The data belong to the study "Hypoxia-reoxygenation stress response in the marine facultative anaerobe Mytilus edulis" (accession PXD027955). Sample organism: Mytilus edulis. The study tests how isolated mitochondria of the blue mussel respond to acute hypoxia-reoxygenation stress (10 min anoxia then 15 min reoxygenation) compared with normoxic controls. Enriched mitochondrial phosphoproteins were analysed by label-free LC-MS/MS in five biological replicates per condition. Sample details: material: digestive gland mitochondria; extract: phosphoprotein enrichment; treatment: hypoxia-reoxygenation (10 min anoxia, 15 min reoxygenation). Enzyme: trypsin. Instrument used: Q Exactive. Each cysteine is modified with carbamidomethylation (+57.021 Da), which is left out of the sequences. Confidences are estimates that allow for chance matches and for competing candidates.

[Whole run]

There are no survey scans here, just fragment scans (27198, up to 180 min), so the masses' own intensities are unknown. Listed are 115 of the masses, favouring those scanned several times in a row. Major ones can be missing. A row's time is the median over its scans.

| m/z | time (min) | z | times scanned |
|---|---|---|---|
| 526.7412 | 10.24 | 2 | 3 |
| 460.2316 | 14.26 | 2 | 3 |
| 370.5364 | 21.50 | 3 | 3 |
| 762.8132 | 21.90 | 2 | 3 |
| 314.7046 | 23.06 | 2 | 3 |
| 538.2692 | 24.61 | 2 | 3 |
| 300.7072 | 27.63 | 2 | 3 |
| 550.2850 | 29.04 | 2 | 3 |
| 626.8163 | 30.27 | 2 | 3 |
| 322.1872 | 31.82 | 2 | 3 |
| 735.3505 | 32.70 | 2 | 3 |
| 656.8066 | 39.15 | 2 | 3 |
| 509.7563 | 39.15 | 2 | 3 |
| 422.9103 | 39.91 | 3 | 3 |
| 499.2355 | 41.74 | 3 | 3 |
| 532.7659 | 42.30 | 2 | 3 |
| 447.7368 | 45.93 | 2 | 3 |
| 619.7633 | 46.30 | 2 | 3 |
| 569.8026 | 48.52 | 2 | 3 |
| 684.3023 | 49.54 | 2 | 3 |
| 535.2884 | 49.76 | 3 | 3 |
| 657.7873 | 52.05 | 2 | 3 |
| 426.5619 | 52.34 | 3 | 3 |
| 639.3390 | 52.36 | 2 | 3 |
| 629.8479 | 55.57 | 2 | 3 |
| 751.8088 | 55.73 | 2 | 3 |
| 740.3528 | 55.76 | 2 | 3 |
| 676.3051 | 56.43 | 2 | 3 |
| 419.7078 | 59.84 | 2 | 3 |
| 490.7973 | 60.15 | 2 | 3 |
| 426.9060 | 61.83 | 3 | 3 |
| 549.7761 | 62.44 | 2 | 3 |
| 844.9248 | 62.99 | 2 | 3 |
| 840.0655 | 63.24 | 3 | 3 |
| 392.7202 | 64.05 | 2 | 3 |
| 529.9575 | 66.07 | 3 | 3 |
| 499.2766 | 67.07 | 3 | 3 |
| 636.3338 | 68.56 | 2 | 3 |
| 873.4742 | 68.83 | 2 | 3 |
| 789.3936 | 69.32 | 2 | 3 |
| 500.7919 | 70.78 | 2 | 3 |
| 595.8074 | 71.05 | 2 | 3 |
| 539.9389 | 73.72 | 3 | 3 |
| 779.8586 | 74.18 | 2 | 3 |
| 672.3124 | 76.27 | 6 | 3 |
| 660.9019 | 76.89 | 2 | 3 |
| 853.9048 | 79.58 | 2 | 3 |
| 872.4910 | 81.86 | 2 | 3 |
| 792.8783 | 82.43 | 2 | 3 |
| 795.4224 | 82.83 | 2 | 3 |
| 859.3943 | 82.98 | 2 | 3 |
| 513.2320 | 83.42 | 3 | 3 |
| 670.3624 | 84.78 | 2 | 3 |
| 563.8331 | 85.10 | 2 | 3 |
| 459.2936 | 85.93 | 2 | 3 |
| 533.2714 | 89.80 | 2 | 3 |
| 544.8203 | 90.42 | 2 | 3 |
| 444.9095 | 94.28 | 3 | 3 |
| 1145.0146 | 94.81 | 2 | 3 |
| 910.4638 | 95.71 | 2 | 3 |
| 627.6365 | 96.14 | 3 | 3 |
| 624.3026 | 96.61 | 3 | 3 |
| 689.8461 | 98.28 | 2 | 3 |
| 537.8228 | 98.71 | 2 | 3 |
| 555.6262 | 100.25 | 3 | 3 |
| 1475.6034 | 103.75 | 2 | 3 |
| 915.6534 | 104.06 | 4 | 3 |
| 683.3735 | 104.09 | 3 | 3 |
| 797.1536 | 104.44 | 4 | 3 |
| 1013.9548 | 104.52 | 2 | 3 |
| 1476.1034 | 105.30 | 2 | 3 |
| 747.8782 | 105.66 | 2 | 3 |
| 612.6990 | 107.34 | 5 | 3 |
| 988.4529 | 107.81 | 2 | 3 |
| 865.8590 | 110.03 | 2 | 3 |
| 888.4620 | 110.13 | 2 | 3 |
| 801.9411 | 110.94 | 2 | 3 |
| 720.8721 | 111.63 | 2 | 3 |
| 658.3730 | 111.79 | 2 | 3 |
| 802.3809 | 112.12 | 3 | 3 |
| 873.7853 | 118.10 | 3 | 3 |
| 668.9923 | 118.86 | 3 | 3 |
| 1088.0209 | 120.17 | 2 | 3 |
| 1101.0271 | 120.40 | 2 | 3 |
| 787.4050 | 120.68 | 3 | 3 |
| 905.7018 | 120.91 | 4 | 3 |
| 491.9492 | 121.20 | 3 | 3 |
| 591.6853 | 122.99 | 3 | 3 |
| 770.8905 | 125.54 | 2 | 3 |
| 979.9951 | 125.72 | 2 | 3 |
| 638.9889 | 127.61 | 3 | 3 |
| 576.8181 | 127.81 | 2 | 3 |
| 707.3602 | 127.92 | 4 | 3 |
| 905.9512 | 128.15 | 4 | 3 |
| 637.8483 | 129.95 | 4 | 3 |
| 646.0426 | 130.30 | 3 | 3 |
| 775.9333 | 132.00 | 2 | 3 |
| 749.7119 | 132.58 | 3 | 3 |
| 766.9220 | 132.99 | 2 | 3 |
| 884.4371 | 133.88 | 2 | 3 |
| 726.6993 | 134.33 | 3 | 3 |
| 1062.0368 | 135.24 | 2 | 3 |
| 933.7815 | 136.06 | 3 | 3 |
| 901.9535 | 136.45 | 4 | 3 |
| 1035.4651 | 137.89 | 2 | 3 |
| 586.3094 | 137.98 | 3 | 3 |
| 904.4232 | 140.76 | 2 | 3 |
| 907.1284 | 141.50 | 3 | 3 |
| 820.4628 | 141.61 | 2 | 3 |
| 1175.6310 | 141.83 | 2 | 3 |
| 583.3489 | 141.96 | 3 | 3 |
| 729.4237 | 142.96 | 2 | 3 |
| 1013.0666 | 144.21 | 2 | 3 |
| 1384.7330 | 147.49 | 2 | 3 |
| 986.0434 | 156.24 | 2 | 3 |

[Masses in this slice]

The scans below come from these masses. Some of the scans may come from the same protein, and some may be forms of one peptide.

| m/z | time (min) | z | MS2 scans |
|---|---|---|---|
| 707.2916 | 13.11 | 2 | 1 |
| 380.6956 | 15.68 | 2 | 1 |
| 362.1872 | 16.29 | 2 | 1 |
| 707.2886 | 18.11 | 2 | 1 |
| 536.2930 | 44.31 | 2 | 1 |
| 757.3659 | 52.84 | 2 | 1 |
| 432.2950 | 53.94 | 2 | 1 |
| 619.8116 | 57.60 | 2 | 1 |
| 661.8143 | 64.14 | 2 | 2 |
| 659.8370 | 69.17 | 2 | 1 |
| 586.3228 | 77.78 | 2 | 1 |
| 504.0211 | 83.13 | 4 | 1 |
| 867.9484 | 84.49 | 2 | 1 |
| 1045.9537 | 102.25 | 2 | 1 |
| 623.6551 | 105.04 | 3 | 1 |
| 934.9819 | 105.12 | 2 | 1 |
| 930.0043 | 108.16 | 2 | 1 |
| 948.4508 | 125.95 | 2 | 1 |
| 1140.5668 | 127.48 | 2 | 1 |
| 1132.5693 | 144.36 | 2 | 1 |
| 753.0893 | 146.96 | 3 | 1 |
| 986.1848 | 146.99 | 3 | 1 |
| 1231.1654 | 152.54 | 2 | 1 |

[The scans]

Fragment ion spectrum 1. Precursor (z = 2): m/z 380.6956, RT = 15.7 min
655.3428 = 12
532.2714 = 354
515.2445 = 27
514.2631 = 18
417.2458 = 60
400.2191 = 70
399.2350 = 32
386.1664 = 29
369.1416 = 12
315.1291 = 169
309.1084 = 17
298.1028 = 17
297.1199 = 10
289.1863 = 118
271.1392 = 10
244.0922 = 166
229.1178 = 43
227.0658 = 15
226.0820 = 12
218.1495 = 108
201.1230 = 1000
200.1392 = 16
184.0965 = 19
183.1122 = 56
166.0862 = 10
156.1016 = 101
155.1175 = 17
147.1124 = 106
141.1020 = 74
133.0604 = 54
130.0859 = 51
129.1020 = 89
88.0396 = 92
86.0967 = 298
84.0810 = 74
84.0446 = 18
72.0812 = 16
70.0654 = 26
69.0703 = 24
Fragment matches: 84.0446 imm. Q-NH3, 84.0810 imm. K-NH3, 86.0967 imm. L/I, 88.0396 a1, 129.1020 y1-H2O, 130.0859 y1-NH3, 147.1124 y1, 200.1392 y2-H2O, 201.1230 a2, 218.1495 y2, 229.1178 b2, 244.0922 internal-DQ, 271.1392 internal-QAA, 289.1863 y3, 315.1291 internal-DQA, 386.1664 internal-DQAA, 399.2350 y4-H2O, 400.2191 y4-NH3, 417.2458 y4, 514.2631 y5-H2O, 515.2445 y5-NH3, 532.2714 y5
First choice: DIDQAAK, confident, 99%
From: ATPase protein 9 (MEDL_25008, A0A8S3RS49)

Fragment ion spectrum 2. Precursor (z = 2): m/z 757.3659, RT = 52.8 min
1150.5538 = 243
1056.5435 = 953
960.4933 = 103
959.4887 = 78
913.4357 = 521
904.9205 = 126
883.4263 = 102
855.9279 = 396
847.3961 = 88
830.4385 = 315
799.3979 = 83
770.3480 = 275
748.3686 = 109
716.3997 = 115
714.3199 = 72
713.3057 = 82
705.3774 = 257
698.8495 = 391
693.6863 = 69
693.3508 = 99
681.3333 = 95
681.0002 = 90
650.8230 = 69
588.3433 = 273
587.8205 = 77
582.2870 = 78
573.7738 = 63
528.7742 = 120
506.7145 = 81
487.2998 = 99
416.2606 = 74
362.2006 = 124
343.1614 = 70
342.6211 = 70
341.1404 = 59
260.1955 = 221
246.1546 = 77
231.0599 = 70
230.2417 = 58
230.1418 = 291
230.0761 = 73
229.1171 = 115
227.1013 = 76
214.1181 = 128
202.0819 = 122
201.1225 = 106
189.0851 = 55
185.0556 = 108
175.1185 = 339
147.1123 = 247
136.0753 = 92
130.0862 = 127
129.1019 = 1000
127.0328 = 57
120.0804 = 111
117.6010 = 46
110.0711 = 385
Fragment matches: 175.1185 y1, 201.1225 a2, 229.1171 b2, 246.1546 y2, 343.1614 b3, 416.2606 y4, 487.2998 y5, 528.7742 y10++, 588.3433 y6, 716.3997 y7, 748.3686 precursor-H2O++, 830.4385 y8, 959.4887 y9, 1056.5435 y10
First choice: IDNDPENQTAGLAR, confident, 99%
From: RNF31 (MEDL_45456, A0A8S3TMZ0)

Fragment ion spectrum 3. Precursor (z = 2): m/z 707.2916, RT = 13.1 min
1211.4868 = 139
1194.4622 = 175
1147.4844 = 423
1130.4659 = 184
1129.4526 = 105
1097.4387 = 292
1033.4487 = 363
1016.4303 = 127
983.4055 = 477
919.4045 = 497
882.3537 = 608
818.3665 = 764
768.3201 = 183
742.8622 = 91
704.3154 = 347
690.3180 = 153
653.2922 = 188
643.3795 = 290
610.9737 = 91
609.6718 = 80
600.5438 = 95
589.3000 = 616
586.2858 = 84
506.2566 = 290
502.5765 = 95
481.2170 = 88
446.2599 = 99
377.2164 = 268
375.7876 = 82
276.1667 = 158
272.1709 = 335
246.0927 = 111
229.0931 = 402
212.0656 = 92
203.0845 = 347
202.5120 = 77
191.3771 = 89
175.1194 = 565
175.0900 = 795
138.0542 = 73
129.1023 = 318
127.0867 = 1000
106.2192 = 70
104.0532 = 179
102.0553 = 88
Fragment matches: 102.0553 imm. E, 104.0532 imm. M, 175.0900 a2, 175.1194 y1, 203.0845 b2, 276.1667 y2, 377.2164 y3, 506.2566 y4, 653.2922 y5, 704.3154 y6-CH4SO, 768.3201 y6, 818.3665 y7-CH4SO, 882.3537 y7, 983.4055 y8, 1033.4487 y9-CH4SO, 1097.4387 y9, 1194.4622 y10-NH3, 1211.4868 y10
First choice: AMNNTNDM(+15.99)ETTR, confident, 99%
From: CTNNB1 (MEDL_30816, A0A8S3S9Q1)

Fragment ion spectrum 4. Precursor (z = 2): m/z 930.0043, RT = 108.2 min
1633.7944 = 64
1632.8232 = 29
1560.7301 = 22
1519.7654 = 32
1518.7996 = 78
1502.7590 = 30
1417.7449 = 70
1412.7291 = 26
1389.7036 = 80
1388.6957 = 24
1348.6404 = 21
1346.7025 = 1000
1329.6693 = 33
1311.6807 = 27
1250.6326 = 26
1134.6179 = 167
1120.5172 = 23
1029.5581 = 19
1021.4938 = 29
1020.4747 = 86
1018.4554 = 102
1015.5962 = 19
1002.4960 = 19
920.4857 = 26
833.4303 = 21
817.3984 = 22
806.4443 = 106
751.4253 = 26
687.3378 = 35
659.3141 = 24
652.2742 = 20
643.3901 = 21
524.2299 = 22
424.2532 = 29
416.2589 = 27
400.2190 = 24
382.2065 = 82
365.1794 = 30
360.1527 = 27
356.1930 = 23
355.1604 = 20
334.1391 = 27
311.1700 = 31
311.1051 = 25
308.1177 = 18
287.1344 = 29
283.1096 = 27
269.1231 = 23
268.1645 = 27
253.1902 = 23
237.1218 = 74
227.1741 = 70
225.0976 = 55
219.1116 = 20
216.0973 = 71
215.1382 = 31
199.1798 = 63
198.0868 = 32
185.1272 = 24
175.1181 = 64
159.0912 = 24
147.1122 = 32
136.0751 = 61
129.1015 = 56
Fragment matches: 136.0751 imm. Y, 175.1181 y1, 198.0868 internal-NT-H2O, 199.1798 a2, 216.0973 internal-NT, 227.1741 b2, 269.1231 internal-NTA-H2O, 287.1344 internal-NTA, 400.2190 internal-LNTA, 416.2589 y3, 424.2532 b4-H2O, 643.3901 y5, 806.4443 y6, 1134.6179 y9, 1329.6693 y11-NH3, 1346.7025 y11, 1417.7449 y12, 1518.7996 y13, 1632.8232 y14
First choice: ILNTAPDTNIYNLIQR, confident, 99%
From: von Willebrand factor A domain-containing protein 8 (MEDL_28533, A0A8S3S2G1)

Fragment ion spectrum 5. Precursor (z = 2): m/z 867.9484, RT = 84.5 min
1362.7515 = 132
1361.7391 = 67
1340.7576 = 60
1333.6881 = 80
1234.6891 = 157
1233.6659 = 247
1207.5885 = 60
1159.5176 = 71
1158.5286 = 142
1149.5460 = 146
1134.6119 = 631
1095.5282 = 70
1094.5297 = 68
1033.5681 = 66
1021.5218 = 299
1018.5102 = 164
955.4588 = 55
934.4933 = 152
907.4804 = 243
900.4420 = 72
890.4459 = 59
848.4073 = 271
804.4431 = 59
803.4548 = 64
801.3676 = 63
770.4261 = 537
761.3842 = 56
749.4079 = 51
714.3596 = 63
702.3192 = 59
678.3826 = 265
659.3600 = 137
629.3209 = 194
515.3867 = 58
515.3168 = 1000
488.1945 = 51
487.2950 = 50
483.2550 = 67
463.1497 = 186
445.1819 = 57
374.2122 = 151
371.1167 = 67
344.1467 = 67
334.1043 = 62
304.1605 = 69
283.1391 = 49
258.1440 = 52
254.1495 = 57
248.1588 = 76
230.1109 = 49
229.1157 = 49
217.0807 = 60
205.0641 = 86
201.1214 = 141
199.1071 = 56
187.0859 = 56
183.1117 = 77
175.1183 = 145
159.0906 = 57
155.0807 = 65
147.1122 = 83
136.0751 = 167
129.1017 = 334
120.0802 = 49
Fragment matches: 129.1017 y1-H2O, 136.0751 imm. Y, 147.1122 y1, 201.1214 a2, 229.1157 b2, 248.1588 y2, 258.1440 internal-TGV, 344.1467 b3, 445.1819 b4, 515.3168 y5, 678.3826 y6, 702.3192 b7, 749.4079 y7, 934.4933 y9, 1033.5681 y10, 1134.6119 y11, 1233.6659 y12
First choice: LDDTGVTVNAAYPGITK, confident, 99%
From: RDH13 (MEDL_62962, A0A8S3UZ56)

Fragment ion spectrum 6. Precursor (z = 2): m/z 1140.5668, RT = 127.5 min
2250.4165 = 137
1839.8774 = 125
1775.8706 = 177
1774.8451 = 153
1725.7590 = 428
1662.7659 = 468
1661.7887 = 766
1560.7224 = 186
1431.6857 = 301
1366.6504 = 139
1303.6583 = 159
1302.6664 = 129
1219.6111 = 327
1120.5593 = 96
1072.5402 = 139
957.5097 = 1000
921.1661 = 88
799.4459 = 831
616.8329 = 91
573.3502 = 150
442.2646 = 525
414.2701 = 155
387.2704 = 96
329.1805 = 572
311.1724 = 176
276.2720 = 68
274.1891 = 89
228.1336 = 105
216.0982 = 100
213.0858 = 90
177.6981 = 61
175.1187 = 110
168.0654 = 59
Fragment matches: 175.1187 y1, 216.0982 internal-TN, 228.1336 internal-NI, 274.1891 y2, 311.1724 b3-H2O, 329.1805 b3, 387.2704 y3, 414.2701 a4, 442.2646 b4, 573.3502 y4, 799.4459 y6, 957.5097 y8, 1072.5402 y9, 1219.6111 y10, 1366.6504 y11, 1431.6857 y12-CH4SO, 1560.7224 b14-H2O, 1661.7887 y14-CH4SO, 1725.7590 y14
First choice: LTNIITEEM(+15.99)FDGTPEWIVR, confident, 99%
From: Protein farnesyltransferase subunit beta (MEDL_48015, A0A8S3U3K2)

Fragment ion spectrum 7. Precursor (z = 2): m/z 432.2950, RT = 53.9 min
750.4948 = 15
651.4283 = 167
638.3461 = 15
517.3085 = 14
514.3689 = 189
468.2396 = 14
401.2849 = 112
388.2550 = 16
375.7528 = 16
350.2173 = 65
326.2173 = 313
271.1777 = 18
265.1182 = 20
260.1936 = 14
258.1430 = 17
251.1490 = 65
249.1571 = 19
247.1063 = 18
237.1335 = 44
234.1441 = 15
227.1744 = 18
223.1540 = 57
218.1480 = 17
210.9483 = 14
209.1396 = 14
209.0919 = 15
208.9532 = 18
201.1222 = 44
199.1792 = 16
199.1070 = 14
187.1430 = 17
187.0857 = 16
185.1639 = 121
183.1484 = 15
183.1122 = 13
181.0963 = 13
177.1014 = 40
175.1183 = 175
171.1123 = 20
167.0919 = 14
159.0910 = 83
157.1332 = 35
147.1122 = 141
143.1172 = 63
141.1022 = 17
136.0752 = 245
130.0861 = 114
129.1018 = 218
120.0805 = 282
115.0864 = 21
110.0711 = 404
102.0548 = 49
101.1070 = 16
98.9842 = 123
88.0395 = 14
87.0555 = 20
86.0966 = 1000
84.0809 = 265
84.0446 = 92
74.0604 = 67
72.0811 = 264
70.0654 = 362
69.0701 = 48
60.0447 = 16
Fragment matches: 72.0811 imm. V, 86.0966 imm. L/I, 110.0711 imm. H, 175.1183 y1, 185.1639 a2, 199.1792 internal-LL-CO, 209.1396 internal-VH-CO, 223.1540 internal-HL-CO, 227.1744 internal-LL, 237.1335 internal-VH, 251.1490 internal-HL, 271.1777 y2-NH3, 326.2173 y5++, 350.2173 b3, 375.7528 y6++, 401.2849 y3, 514.3689 y4, 651.4283 y5, 750.4948 y6
First choice: IVHLLLR, fairly confident, 95%
From: CTNNB1 (MEDL_30816, A0A8S3S9Q1)

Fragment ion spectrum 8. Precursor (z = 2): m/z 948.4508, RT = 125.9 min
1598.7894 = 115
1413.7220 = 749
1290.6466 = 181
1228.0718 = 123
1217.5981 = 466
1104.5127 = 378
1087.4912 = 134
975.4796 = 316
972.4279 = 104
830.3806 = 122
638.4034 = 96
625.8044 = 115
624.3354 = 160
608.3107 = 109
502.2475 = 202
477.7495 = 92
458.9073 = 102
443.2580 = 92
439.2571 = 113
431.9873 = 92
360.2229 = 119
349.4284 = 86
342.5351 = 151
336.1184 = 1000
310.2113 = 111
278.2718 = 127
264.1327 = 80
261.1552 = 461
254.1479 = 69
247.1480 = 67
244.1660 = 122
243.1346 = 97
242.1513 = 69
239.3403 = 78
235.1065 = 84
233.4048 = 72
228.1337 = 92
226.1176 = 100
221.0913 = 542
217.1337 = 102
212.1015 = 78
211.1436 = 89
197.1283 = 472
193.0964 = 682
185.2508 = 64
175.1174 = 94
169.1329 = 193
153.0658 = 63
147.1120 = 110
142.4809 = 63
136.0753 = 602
Fragment matches: 136.0753 imm. Y, 147.1120 y1, 169.1329 internal-PV-CO, 193.0964 a2, 197.1283 internal-PV, 221.0913 b2, 243.1346 internal-LE, 261.1552 y2, 310.2113 internal-PVL, 336.1184 b3, 360.2229 y3, 439.2571 internal-PVLE, 624.3354 y5, 975.4796 y8, 1087.4912 y9-NH3, 1104.5127 y9, 1217.5981 y10, 1413.7220 y12
First choice: GYDFPVLESYTTYVNK, fairly confident, 90%
From: MRPL48 (MEDL_28399, A0A8S3S5L9)

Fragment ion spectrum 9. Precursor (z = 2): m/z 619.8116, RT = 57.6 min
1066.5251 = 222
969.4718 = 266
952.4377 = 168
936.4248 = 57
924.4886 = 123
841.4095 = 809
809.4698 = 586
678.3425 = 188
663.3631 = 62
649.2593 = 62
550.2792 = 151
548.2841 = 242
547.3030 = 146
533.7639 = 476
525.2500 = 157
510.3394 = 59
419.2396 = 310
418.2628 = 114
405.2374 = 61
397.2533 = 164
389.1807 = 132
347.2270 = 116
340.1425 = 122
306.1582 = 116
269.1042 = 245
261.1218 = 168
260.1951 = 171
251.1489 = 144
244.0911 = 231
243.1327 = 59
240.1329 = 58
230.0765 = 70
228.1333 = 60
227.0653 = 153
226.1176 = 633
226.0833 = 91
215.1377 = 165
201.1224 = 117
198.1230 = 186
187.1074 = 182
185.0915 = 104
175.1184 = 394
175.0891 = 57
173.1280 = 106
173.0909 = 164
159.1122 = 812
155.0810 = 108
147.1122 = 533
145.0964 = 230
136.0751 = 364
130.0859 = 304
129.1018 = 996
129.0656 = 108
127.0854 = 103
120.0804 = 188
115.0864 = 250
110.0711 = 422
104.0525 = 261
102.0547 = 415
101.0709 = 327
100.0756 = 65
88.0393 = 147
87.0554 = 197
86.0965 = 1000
Fragment matches: 86.0965 imm. L/I, 101.0709 imm. Q, 102.0547 imm. E, 104.0525 imm. M, 129.1018 y1-H2O, 130.0859 y1-NH3, 136.0751 imm. Y, 145.0964 a2, 147.1122 y1, 155.0810 b2-H2O, 173.0909 b2, 260.1951 y2, 347.2270 y3, 389.1807 internal-PQY, 418.2628 y4, 525.2500 y9-NH3++, 533.7639 y9++, 547.3030 y5, 649.2593 internal-PQYME, 678.3425 y6, 841.4095 y7, 952.4377 y8-NH3, 969.4718 y8, 1066.5251 y9
First choice: ATPQYMEASLK, fairly confident, 90%
From: LBP (MEDL_22794, A0A8S3RH79)
Looks chimeric with: SVQDPAMLHLK [z=2] - 187.1074 b2, 397.2533 y3, 510.3394 y4, 809.4698 y7, 924.4886 y8

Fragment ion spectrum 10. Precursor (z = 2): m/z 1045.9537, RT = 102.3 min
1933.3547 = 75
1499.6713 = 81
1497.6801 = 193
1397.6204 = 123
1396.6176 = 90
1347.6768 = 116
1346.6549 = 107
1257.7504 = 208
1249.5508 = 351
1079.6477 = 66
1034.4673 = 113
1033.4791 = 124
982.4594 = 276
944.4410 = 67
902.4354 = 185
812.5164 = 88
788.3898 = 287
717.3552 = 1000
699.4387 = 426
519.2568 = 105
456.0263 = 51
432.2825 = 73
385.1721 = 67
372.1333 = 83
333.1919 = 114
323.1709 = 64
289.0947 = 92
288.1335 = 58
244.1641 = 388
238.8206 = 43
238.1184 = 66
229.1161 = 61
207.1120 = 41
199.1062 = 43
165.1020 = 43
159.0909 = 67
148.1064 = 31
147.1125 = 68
Fragment matches: 147.1125 y1, 159.0909 imm. W, 199.1062 internal-PT, 288.1335 b3-H2O, 289.0947 internal-CQ, 333.1919 y2, 385.1721 internal-PTGE, 519.2568 y4, 717.3552 y6, 788.3898 y7, 902.4354 y8, 1033.4791 y9, 1249.5508 y11, 1396.6176 y12, 1397.6204 y12 13C
First choice: ASFCQTFSEMNAPTGEWK, confident, 99%
From: Cytochrome c oxidase subunit 4 (MEDL_21120, A0A8S3RP45)

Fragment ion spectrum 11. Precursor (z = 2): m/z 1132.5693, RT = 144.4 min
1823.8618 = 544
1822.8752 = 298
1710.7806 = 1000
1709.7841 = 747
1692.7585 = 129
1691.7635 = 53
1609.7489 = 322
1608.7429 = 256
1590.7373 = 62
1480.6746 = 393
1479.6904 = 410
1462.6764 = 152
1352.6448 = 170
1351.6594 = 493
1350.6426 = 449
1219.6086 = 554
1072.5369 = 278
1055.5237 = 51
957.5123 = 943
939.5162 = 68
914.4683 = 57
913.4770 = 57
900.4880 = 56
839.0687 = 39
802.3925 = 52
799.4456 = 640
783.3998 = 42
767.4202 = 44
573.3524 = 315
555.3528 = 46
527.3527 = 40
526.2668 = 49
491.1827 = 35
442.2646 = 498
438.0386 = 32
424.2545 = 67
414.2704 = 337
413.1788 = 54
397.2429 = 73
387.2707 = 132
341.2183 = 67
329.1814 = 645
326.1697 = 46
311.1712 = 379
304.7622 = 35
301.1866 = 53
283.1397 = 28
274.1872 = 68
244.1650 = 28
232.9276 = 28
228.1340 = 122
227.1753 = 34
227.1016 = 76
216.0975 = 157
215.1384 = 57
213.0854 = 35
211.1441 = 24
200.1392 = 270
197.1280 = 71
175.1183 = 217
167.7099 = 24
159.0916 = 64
Compared with scan 6, this peptide measures about 15.99 Da lighter. Shared peaks include that scan's y1, y2, y3, y4, y6, y8, y9 and y10. Moved by the same mass: scan 6's y11 to 1350.6426, y14 to 1709.7841.
Fragment matches: 159.0916 imm. W, 175.1183 y1, 197.1280 b2-H2O, 200.1392 internal-NI-CO, 215.1384 b2, 216.0975 internal-TN, 227.1016 internal-PE, 227.1753 internal-II, 228.1340 internal-NI, 274.1872 y2, 301.1866 a3, 311.1712 b3-H2O, 329.1814 b3, 341.2183 internal-NII, 387.2707 y3, 413.1788 internal-PEW, 414.2704 a4, 424.2545 b4-H2O, 442.2646 b4, 491.1827 internal-TEEM, 526.2668 internal-PEWI, 527.3527 a5, 555.3528 b5, 573.3524 y4, 767.4202 b7-H2O, 799.4456 y6, 900.4880 y7, 957.5123 y8, 1055.5237 y9-NH3, 1072.5369 y9, 1219.6086 y10, 1350.6426 y11, 1462.6764 y12-NH3, 1479.6904 y12, 1590.7373 y13-H2O, 1608.7429 y13, 1609.7489 y13 13C, 1691.7635 b15, 1692.7585 y14-NH3, 1709.7841 y14, 1710.7806 y14 13C, 1822.8752 y15
First choice: LTNIITEEMFDGTPEWIVR, confident, 99%
From: Protein farnesyltransferase subunit beta (MEDL_48015, A0A8S3U3K2)

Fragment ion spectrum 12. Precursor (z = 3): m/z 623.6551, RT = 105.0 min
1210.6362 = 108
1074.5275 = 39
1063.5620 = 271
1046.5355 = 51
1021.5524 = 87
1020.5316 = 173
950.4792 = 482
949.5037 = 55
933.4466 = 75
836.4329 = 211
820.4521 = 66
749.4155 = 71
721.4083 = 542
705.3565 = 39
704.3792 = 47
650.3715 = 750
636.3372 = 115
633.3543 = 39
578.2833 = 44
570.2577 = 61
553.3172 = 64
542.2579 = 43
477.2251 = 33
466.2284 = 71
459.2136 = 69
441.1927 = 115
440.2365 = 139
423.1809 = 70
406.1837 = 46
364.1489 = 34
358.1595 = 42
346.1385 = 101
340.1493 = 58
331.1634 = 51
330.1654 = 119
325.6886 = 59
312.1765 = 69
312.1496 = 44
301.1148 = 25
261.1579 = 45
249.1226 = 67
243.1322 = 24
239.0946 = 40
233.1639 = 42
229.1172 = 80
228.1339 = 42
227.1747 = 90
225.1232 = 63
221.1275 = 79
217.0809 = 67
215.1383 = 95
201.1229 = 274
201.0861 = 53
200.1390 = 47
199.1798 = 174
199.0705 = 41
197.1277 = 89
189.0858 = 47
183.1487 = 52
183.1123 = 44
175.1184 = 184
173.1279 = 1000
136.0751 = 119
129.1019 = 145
Fragment matches: 173.1279 a2, 175.1184 y1, 183.1123 b2-H2O, 189.0858 internal-DT-CO, 199.0705 internal-DT-H2O, 200.1390 internal-LN-CO, 201.1229 b2, 215.1383 internal-EL-CO, 217.0809 internal-DT, 221.1275 internal-TF-CO, 225.1232 internal-EL-H2O, 228.1339 internal-LN, 229.1172 internal-VE, 233.1639 internal-FL-CO, 243.1322 internal-EL, 249.1226 internal-TF, 261.1579 internal-FL, 301.1148 internal-NDA, 312.1765 y2, 325.6886 y5++, 330.1654 b3, 340.1493 internal-ELD-H2O, 346.1385 internal-DTF-H2O, 358.1595 internal-ELD, 364.1489 internal-DTF, 440.2365 y3, 553.3172 y4, 650.3715 y5, 704.3792 y6-NH3, 721.4083 y6, 836.4329 y7, 933.4466 y8-NH3, 950.4792 y8, 1046.5355 y9-NH3, 1063.5620 y9, 1210.6362 y10
First choice: TVELDTFLNDAPIQHR, confident, 99%
From: GSN (MEDL_30727, A0A8S3SFA1)

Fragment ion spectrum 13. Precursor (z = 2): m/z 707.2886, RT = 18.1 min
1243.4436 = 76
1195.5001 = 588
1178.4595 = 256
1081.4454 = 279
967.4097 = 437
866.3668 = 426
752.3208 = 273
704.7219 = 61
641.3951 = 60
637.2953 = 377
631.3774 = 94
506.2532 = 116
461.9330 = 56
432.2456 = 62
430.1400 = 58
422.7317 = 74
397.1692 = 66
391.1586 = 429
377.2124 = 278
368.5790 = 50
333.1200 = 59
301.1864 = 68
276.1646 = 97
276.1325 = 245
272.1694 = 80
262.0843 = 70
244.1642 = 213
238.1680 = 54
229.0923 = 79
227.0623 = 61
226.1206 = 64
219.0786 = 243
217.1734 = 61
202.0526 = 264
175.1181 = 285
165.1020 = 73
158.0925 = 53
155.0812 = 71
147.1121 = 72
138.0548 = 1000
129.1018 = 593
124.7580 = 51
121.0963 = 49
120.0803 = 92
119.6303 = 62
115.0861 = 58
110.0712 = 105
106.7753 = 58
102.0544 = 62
Same precursor as scan 3, but 5 min later. A modification may sit on another residue here, which would move the fragments between the two sites. Recurring here: that scan's y1, y2, y3 and y4.
Fragment matches: 102.0544 imm. E, 155.0812 b2-CH4SO, 158.0925 y1-NH3, 175.1181 y1, 219.0786 b2, 229.0923 internal-NN, 262.0843 internal-M(+15.99)N, 276.1646 y2, 333.1200 b3, 377.2124 y3, 430.1400 b4-NH3, 506.2532 y4, 637.2953 y5, 752.3208 y6, 866.3668 y7, 967.4097 y8, 1081.4454 y9, 1178.4595 y10-NH3, 1195.5001 y10
First choice: AM(+15.99)NNTNDMETTR, confident, 99%
From: CTNNB1 (MEDL_30816, A0A8S3S9Q1)

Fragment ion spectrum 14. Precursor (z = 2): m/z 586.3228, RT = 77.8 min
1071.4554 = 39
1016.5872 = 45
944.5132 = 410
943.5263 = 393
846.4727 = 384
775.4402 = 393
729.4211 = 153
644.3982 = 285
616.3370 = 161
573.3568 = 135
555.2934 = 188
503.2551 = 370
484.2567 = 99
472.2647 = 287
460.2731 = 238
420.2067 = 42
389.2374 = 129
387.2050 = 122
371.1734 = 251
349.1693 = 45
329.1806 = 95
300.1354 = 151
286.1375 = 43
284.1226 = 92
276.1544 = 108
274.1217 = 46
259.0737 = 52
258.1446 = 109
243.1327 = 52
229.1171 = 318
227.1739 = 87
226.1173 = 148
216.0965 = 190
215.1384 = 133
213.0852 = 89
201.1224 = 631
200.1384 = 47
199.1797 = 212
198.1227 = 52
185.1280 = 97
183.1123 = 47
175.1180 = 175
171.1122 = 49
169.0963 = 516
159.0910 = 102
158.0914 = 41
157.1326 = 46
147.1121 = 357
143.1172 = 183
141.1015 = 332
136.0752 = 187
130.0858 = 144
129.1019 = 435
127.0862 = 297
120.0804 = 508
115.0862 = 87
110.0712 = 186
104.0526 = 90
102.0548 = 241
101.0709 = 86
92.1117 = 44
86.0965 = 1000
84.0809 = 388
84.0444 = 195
Fragment matches: 84.0444 imm. E-H2O, 84.0809 imm. K-NH3, 86.0965 imm. L/I, 102.0548 imm. E, 104.0526 imm. M, 129.1019 y1-H2O, 130.0858 y1-NH3, 147.1121 y1, 201.1224 a2, 229.1171 b2, 258.1446 y2-H2O, 274.1217 internal-AMA, 276.1544 y2, 300.1354 internal-PAM, 371.1734 internal-PAMA, 387.2050 internal-AMAI, 389.2374 y3, 460.2731 y4, 472.2647 y9++, 484.2567 internal-PAMAI, 555.2934 internal-PAMAIA, 573.3568 y5, 644.3982 y6, 775.4402 y7, 846.4727 y8, 943.5263 y9
First choice: VEPAMAIALEK, confident, 99%
From: Receptor ligand binding region domain-containing protein (MEDL_30620, A0A8S3SJ37)

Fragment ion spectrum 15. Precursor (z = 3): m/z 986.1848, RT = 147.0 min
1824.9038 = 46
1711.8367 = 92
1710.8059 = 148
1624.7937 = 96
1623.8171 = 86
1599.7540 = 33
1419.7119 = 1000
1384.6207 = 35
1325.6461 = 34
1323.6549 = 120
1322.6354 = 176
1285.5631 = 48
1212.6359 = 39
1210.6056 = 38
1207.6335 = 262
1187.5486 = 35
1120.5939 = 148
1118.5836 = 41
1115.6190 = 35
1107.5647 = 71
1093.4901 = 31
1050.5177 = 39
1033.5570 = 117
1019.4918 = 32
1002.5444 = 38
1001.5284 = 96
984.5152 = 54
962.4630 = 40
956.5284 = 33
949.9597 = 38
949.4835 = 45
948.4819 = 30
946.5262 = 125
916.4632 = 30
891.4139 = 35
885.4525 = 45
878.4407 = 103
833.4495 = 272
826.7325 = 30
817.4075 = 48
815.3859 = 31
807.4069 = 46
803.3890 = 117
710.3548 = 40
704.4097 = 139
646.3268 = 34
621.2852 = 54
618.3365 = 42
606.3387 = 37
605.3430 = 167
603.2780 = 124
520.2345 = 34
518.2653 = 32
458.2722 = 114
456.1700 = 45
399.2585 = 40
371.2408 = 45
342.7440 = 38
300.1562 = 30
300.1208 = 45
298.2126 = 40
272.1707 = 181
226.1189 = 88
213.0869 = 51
Fragment matches: 213.0869 internal-PD, 272.1707 y2, 298.2126 b3, 300.1208 internal-PDS, 300.1562 internal-TPT, 371.2408 y3, 399.2585 b4, 458.2722 y4, 605.3430 y5, 621.2852 internal-PTSYAT, 704.4097 y6, 710.3548 y13++, 803.3890 y15-H2O++, 833.4495 y7, 946.5262 y8, 1001.5284 b10-H2O, 1033.5570 y9, 1120.5939 y10, 1207.6335 y11, 1322.6354 y12, 1419.7119 y13, 1623.8171 y15, 1710.8059 y16
First choice: VVVTPTSYATILSGFPDSSSIEVFSVPR as its M+1 isotope, confident, 99%
From: von Willebrand factor A domain-containing protein 8 (MEDL_28533, A0A8S3S2G1)

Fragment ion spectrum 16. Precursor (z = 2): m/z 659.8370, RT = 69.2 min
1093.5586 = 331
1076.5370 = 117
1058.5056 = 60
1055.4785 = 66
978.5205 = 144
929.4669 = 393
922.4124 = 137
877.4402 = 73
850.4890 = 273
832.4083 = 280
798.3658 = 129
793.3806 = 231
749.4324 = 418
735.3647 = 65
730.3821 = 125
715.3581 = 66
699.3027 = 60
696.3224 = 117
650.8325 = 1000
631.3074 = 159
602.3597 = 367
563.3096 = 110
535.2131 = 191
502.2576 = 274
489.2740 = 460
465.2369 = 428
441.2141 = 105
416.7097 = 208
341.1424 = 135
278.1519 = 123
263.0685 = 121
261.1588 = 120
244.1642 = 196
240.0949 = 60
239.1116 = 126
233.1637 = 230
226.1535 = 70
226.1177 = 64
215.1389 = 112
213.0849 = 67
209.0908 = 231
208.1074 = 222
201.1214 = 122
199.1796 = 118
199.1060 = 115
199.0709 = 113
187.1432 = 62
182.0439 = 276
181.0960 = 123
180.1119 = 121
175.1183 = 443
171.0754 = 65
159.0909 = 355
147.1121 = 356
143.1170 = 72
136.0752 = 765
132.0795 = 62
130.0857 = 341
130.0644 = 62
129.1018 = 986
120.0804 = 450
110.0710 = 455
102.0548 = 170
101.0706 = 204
Fragment matches: 101.0706 a1, 120.0804 imm. F, 175.1183 y1, 208.1074 b2-H2O, 209.0908 b2-NH3, 226.1177 b2, 341.1424 b3, 489.2740 y5, 602.3597 y6, 650.8325 precursor-H2O++, 699.3027 b6-H2O, 749.4324 y7, 850.4890 y8, 978.5205 y9, 1076.5370 y10-NH3, 1093.5586 y10
First choice: QPDQTFISGVAR, fairly confident, 90%
From: HECT-type E3 ubiquitin transferase (MEDL_43243, A0A8S3TA28)

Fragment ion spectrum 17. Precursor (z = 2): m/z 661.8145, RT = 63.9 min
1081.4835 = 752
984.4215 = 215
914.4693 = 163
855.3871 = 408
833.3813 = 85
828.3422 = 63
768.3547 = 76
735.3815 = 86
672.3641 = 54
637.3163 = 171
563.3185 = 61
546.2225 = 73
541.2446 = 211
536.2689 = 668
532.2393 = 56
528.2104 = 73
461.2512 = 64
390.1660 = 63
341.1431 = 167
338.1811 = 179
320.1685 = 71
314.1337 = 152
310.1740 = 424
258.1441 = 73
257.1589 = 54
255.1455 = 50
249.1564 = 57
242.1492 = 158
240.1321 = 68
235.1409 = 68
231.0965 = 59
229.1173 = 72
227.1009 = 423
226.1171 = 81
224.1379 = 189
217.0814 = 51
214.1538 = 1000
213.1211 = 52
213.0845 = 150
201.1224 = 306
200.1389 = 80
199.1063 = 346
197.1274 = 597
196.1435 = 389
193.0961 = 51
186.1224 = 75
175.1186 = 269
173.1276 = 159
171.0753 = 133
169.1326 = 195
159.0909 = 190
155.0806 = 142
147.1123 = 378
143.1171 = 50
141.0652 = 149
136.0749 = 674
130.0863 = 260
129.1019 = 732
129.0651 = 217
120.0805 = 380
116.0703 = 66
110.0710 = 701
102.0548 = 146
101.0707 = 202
Fragment matches: 101.0707 a1, 102.0548 imm. E, 129.1019 y1-H2O, 130.0863 y1-NH3, 136.0749 imm. Y, 147.1123 y1, 199.1063 internal-TP, 214.1538 a2, 217.0814 internal-ES, 224.1379 b2-H2O, 227.1009 internal-PE, 242.1492 b2, 310.1740 y2, 314.1337 internal-PES, 390.1660 internal-PEY, 532.2393 y9-H2O++, 536.2689 y4, 541.2446 y9++, 546.2225 internal-PESMT, 637.3163 y5, 768.3547 y6, 855.3871 y7, 984.4215 y8, 1081.4835 y9
First choice: QLPESMTPEYK, confident, 99%
From: Cytochrome c oxidase subunit 4 (MEDL_21120, A0A8S3RP45)

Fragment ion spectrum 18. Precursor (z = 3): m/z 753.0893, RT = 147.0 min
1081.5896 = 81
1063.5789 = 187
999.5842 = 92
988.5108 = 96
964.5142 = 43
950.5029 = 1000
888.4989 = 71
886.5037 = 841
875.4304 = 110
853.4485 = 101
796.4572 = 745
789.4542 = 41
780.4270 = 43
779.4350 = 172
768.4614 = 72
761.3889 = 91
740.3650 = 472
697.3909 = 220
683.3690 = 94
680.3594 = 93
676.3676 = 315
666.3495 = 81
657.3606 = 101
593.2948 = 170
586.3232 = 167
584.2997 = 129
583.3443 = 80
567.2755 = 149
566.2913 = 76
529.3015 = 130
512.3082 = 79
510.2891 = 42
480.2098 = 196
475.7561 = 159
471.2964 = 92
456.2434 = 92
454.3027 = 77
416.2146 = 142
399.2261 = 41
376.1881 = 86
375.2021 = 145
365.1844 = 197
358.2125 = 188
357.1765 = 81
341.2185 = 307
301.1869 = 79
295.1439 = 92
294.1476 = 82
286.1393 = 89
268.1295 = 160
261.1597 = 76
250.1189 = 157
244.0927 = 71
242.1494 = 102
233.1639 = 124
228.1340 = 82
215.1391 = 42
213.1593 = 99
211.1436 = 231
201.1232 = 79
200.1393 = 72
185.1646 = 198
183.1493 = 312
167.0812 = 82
Fragment matches: 183.1493 internal-LP-CO, 185.1646 a2, 211.1436 internal-LP, 213.1593 b2, 215.1391 internal-TL, 233.1639 internal-IF-CO, 242.1494 internal-IQ, 244.0927 internal-EN, 261.1597 internal-IF, 268.1295 internal-PST-H2O, 286.1393 internal-PST, 294.1476 y2, 301.1869 y3-CH4SO, 341.2185 b3, 357.1765 internal-IEN, 358.2125 internal-PIF, 365.1844 y3, 376.1881 internal-FID, 399.2261 internal-PSTL, 416.2146 y4-CH4SO, 454.3027 b4, 456.2434 internal-IENV, 471.2964 internal-LPIF, 475.7561 y8++, 480.2098 y4, 512.3082 internal-PSTLL, 529.3015 y5-CH4SO, 583.3443 b5, 586.3232 internal-PIFID, 593.2948 y5, 657.3606 internal-PIFIDA, 676.3676 y6-CH4SO, 680.3594 b6-NH3, 697.3909 b6, 740.3650 y6, 768.4614 a7, 779.4350 b7-NH3, 789.4542 y7-CH4SO, 796.4572 b7, 853.4485 y7, 886.5037 y8-CH4SO, 950.5029 y8, 999.5842 y9-CH4SO, 1063.5789 y9, 1081.5896 b10
First choice: VIQIENVPSTLLPIFIDAM(+15.99)K, confident, 99%
From: MRPL48 (MEDL_28399, A0A8S3S5L9)

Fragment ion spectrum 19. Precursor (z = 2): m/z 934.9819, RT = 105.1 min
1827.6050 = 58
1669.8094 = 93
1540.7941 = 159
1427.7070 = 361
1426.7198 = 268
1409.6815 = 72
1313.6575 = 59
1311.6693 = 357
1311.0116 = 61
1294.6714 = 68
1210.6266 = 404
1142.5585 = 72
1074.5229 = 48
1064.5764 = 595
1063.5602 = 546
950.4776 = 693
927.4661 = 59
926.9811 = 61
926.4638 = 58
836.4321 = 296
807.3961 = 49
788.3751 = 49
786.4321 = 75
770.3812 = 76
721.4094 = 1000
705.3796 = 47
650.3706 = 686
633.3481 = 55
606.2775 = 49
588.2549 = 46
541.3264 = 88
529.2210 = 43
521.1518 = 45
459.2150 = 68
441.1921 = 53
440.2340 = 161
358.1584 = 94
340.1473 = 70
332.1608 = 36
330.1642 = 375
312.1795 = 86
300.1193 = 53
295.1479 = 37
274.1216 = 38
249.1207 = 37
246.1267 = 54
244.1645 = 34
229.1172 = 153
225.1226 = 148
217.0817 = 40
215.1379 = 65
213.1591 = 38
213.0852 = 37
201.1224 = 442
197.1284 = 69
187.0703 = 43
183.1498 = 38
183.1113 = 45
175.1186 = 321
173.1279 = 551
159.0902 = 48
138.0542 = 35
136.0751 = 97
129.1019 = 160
Same neutral mass as scan 12, at another charge and at about the same time. The peaks in common include that scan's y2, y3, y5, y6, y7, y8, y9 and y10.
Fragment matches: 173.1279 a2, 175.1186 y1, 183.1113 b2-H2O, 187.0703 internal-DA, 201.1224 b2, 217.0817 internal-DT, 229.1172 internal-VE, 249.1207 internal-TF, 295.1479 y2-NH3, 312.1795 y2, 330.1642 b3, 340.1473 internal-ELD-H2O, 358.1584 internal-ELD, 440.2340 y3, 633.3481 y5-NH3, 650.3706 y5, 721.4094 y6, 788.3751 b7-H2O, 836.4321 y7, 926.4638 precursor-NH3++, 950.4776 y8, 1063.5602 y9, 1210.6266 y10, 1311.6693 y11, 1409.6815 y12-NH3
First choice: TVELDTFLNDAPIQHR, confident, 99%
From: GSN (MEDL_30727, A0A8S3SFA1)

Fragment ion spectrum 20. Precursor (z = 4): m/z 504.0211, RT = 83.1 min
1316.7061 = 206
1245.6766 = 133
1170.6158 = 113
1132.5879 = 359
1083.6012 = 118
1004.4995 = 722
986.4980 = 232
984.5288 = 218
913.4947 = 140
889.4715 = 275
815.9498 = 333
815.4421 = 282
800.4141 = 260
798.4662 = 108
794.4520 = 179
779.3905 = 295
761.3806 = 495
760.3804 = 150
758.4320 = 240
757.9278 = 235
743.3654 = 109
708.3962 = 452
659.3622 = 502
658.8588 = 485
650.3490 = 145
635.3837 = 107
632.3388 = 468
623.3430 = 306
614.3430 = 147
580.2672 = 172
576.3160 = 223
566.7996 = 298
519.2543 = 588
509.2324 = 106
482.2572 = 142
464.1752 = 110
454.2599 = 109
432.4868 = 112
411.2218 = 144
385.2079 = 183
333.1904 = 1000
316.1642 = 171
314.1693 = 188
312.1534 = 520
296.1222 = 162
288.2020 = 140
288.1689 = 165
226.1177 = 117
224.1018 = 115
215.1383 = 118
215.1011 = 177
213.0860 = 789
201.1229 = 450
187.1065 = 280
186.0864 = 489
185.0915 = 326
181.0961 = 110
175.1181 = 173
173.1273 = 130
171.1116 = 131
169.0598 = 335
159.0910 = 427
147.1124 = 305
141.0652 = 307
Fragment matches: 147.1124 y1, 159.0910 imm. W, 169.0598 b2-NH3, 171.1116 internal-VA, 185.0915 internal-PD-CO, 186.0864 b2, 187.1065 internal-DV-CO, 213.0860 internal-PD, 215.1011 internal-DV, 312.1534 internal-PDV, 314.1693 internal-DVV, 316.1642 y2-NH3, 333.1904 y2, 385.2079 internal-DVVA, 411.2218 internal-PDVV, 432.4868 y15++++, 482.2572 internal-PDVVA, 519.2543 y4, 566.7996 y9++, 576.3160 y15+++, 580.2672 b6-H2O, 614.3430 y10-H2O++, 623.3430 y10++, 632.3388 y5, 650.3490 y11-NH3++, 658.8588 y11++, 659.3622 y11++ 13C, 708.3962 y12++, 743.3654 y6-H2O, 757.9278 y13++, 758.4320 y13++ 13C, 761.3806 y6, 815.4421 y14++, 815.9498 y14++ 13C, 889.4715 y7, 986.4980 y8-H2O, 1004.4995 y8, 1132.5879 y9, 1245.6766 y10, 1316.7061 y11
First choice: ANTPDVVALKDKELGEWK, confident, 99%
From: Cytochrome c oxidase subunit 4 (MEDL_21120, A0A8S3RP45)

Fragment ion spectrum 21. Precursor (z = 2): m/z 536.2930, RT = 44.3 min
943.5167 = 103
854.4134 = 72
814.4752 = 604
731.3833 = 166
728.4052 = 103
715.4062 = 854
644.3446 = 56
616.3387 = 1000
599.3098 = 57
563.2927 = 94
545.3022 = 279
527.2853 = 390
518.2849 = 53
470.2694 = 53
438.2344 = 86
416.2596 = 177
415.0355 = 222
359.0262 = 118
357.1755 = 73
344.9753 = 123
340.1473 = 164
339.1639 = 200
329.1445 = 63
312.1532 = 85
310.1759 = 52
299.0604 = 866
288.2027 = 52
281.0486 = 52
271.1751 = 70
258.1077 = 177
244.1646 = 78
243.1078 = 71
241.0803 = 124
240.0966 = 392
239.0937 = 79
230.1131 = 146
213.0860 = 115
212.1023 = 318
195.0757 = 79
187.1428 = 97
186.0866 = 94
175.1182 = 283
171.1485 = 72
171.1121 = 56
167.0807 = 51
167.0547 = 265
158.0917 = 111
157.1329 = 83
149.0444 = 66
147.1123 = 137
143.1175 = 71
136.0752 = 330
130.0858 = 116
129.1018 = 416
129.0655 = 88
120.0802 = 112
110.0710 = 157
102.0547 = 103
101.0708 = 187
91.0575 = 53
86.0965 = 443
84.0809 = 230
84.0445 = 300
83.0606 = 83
Fragment matches: 84.0445 imm. E-H2O, 86.0965 imm. L/I, 101.0708 a1, 102.0547 imm. E, 143.1175 internal-VA-CO, 158.0917 y1-NH3, 171.1121 internal-VA, 175.1182 y1, 230.1131 a2, 240.0966 b2-H2O, 241.0803 b2-NH3, 258.1077 b2, 271.1751 y2-NH3, 288.2027 y2, 329.1445 internal-AEQ, 339.1639 b3-H2O, 340.1473 b3-NH3, 357.1755 b3, 416.2596 y3, 438.2344 b4-H2O, 527.2853 b5, 545.3022 y4, 599.3098 y5-NH3, 616.3387 y5, 715.4062 y6, 814.4752 y7, 943.5167 y8
First choice: QEVVAEQLR, confident, 99%
From: HECT-type E3 ubiquitin transferase (MEDL_43243, A0A8S3TA28)

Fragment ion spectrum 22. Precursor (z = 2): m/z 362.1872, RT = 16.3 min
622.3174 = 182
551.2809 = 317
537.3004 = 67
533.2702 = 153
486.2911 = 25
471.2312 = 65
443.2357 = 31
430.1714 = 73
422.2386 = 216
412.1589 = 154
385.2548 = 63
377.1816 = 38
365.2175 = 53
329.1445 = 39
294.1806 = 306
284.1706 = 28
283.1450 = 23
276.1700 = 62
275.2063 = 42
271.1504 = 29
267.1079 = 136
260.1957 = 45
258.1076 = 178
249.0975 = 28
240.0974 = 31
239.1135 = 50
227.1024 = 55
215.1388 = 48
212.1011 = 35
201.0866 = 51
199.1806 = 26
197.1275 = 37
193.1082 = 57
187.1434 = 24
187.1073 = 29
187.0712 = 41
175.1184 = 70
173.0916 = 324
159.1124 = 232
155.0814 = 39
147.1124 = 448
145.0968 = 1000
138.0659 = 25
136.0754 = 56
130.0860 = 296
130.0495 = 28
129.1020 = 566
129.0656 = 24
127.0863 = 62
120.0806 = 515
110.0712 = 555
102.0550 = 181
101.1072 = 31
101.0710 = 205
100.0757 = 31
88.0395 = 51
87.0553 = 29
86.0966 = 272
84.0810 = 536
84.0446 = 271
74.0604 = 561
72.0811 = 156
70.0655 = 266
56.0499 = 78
Fragment matches: 74.0604 a1, 84.0446 imm. E-H2O, 84.0810 imm. K-NH3, 101.0710 internal-GA-CO, 101.1072 imm. K, 102.0550 imm. E, 120.0806 imm. F, 129.0656 internal-GA, 129.1020 y1-H2O, 130.0860 y1-NH3, 145.0968 a2, 147.1124 y1, 155.0814 b2-H2O, 173.0916 b2, 187.0712 internal-EG, 201.0866 internal-AE, 240.0974 internal-AEG-H2O, 258.1076 internal-AEG, 276.1700 y2-H2O, 294.1806 y2, 329.1445 internal-AEGA, 365.2175 y3, 422.2386 y4, 533.2702 y5-H2O, 551.2809 y5, 622.3174 y6
First choice: TAEGAFK, confident, 99%
From: Protein farnesyltransferase subunit beta (MEDL_48015, A0A8S3U3K2)

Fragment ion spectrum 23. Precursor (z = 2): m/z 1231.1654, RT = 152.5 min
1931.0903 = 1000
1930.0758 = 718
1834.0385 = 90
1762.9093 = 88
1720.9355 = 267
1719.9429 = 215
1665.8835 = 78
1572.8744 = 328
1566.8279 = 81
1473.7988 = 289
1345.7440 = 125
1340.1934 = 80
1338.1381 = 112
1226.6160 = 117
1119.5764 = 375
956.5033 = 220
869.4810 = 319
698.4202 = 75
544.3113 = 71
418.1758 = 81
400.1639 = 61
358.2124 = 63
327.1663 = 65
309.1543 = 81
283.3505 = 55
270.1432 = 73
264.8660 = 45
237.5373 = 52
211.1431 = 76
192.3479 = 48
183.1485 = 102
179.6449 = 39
Fragment matches: 183.1485 internal-IP-CO, 211.1431 internal-IP, 358.2124 internal-PLF, 400.1639 b4-H2O, 418.1758 b4, 698.4202 internal-PLFVQL, 869.4810 y7, 956.5033 y8, 1119.5764 y9, 1345.7440 y11, 1473.7988 y12, 1572.8744 y13, 1719.9429 y14, 1720.9355 y14 13C, 1930.0758 y16, 1931.0903 y16 13C
First choice: GLSCIPLFVQLLYSPIENIQR as its M+1 isotope, fairly confident, 90%
From: CTNNB1 (MEDL_30816, A0A8S3S9Q1)

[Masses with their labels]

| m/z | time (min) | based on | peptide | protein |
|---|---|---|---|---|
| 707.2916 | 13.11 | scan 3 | AMNNTNDM(+15.99)ETTR | CTNNB1 (A0A8S3S9Q1) |
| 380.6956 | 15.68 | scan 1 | DIDQAAK | ATPase protein 9 (A0A8S3RS49) |
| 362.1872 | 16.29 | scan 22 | TAEGAFK | Protein farnesyltransferase subunit beta (A0A8S3U3K2) |
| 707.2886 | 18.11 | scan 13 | AM(+15.99)NNTNDMETTR | CTNNB1 (A0A8S3S9Q1) |
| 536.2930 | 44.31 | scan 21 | QEVVAEQLR | HECT-type E3 ubiquitin transferase (A0A8S3TA28) |
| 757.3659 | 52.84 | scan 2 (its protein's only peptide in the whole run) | IDNDPENQTAGLAR | RNF31 (A0A8S3TMZ0) (rests on one peptide) |
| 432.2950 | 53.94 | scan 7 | IVHLLLR | CTNNB1 (A0A8S3S9Q1) |
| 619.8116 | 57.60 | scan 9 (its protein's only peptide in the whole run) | ATPQYMEASLK | LBP (A0A8S3RH79) (rests on one peptide) |
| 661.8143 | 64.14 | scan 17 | QLPESMTPEYK | Cytochrome c oxidase subunit 4 (A0A8S3RP45) |
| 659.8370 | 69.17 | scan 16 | QPDQTFISGVAR | HECT-type E3 ubiquitin transferase (A0A8S3TA28) |
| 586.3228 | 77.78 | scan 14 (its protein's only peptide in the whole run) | VEPAMAIALEK | Receptor ligand binding region domain-containing protein (A0A8S3SJ37) (rests on one peptide) |
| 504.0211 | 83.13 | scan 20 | ANTPDVVALKDKELGEWK | Cytochrome c oxidase subunit 4 (A0A8S3RP45) |
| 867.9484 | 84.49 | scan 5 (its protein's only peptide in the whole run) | LDDTGVTVNAAYPGITK | RDH13 (A0A8S3UZ56) (rests on one peptide) |
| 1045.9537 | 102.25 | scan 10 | ASFCQTFSEMNAPTGEWK | Cytochrome c oxidase subunit 4 (A0A8S3RP45) |
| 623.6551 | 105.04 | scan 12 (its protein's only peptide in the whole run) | TVELDTFLNDAPIQHR | GSN (A0A8S3SFA1) (rests on one peptide) |
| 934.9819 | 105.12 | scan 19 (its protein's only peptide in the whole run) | TVELDTFLNDAPIQHR | GSN (A0A8S3SFA1) (rests on one peptide) |
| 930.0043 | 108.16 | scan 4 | ILNTAPDTNIYNLIQR | von Willebrand factor A domain-containing protein 8 (A0A8S3S2G1) |
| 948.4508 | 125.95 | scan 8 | GYDFPVLESYTTYVNK | MRPL48 (A0A8S3S5L9) |
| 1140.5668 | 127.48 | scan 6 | LTNIITEEM(+15.99)FDGTPEWIVR | Protein farnesyltransferase subunit beta (A0A8S3U3K2) |
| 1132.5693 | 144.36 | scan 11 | LTNIITEEMFDGTPEWIVR | Protein farnesyltransferase subunit beta (A0A8S3U3K2) |
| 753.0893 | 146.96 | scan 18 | VIQIENVPSTLLPIFIDAM(+15.99)K | MRPL48 (A0A8S3S5L9) |
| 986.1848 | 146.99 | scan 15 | VVVTPTSYATILSGFPDSSSIEVFSVPR as its M+1 isotope | von Willebrand factor A domain-containing protein 8 (A0A8S3S2G1) |
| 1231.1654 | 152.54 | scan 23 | GLSCIPLFVQLLYSPIENIQR as its M+1 isotope | CTNNB1 (A0A8S3S9Q1) |

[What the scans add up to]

- Scans 3, 7, 13 and 23: 3 peptides of CTNNB1 (MEDL_30816, A0A8S3S9Q1). These scans cover residues 82-93, 417-423 and 475-495 of its 686 residues.
- Scans 4 and 15: 2 peptides of von Willebrand factor A domain-containing protein 8 (MEDL_28533, A0A8S3S2G1). These scans cover residues 309-324 and 1227-1254 of its 1779 residues.
- Scans 6, 11 and 22: 2 peptides of Protein farnesyltransferase subunit beta (MEDL_48015, A0A8S3U3K2). These scans cover residues 175-181 and 202-220 of its 410 residues.
- Scans 8 and 18: 2 peptides of MRPL48 (MEDL_28399, A0A8S3S5L9). These scans cover residues 65-80 and 123-142 of its 193 residues.
- Scans 10, 17 and 20: 3 peptides of Cytochrome c oxidase subunit 4 (MEDL_21120, A0A8S3RP45). These scans cover residues 82-99, 112-129 and 157-167 of its 202 residues.
- Scans 16 and 21: 2 peptides of HECT-type E3 ubiquitin transferase (MEDL_43243, A0A8S3TA28). These scans cover residues 385-396 and 888-896 of its 2345 residues.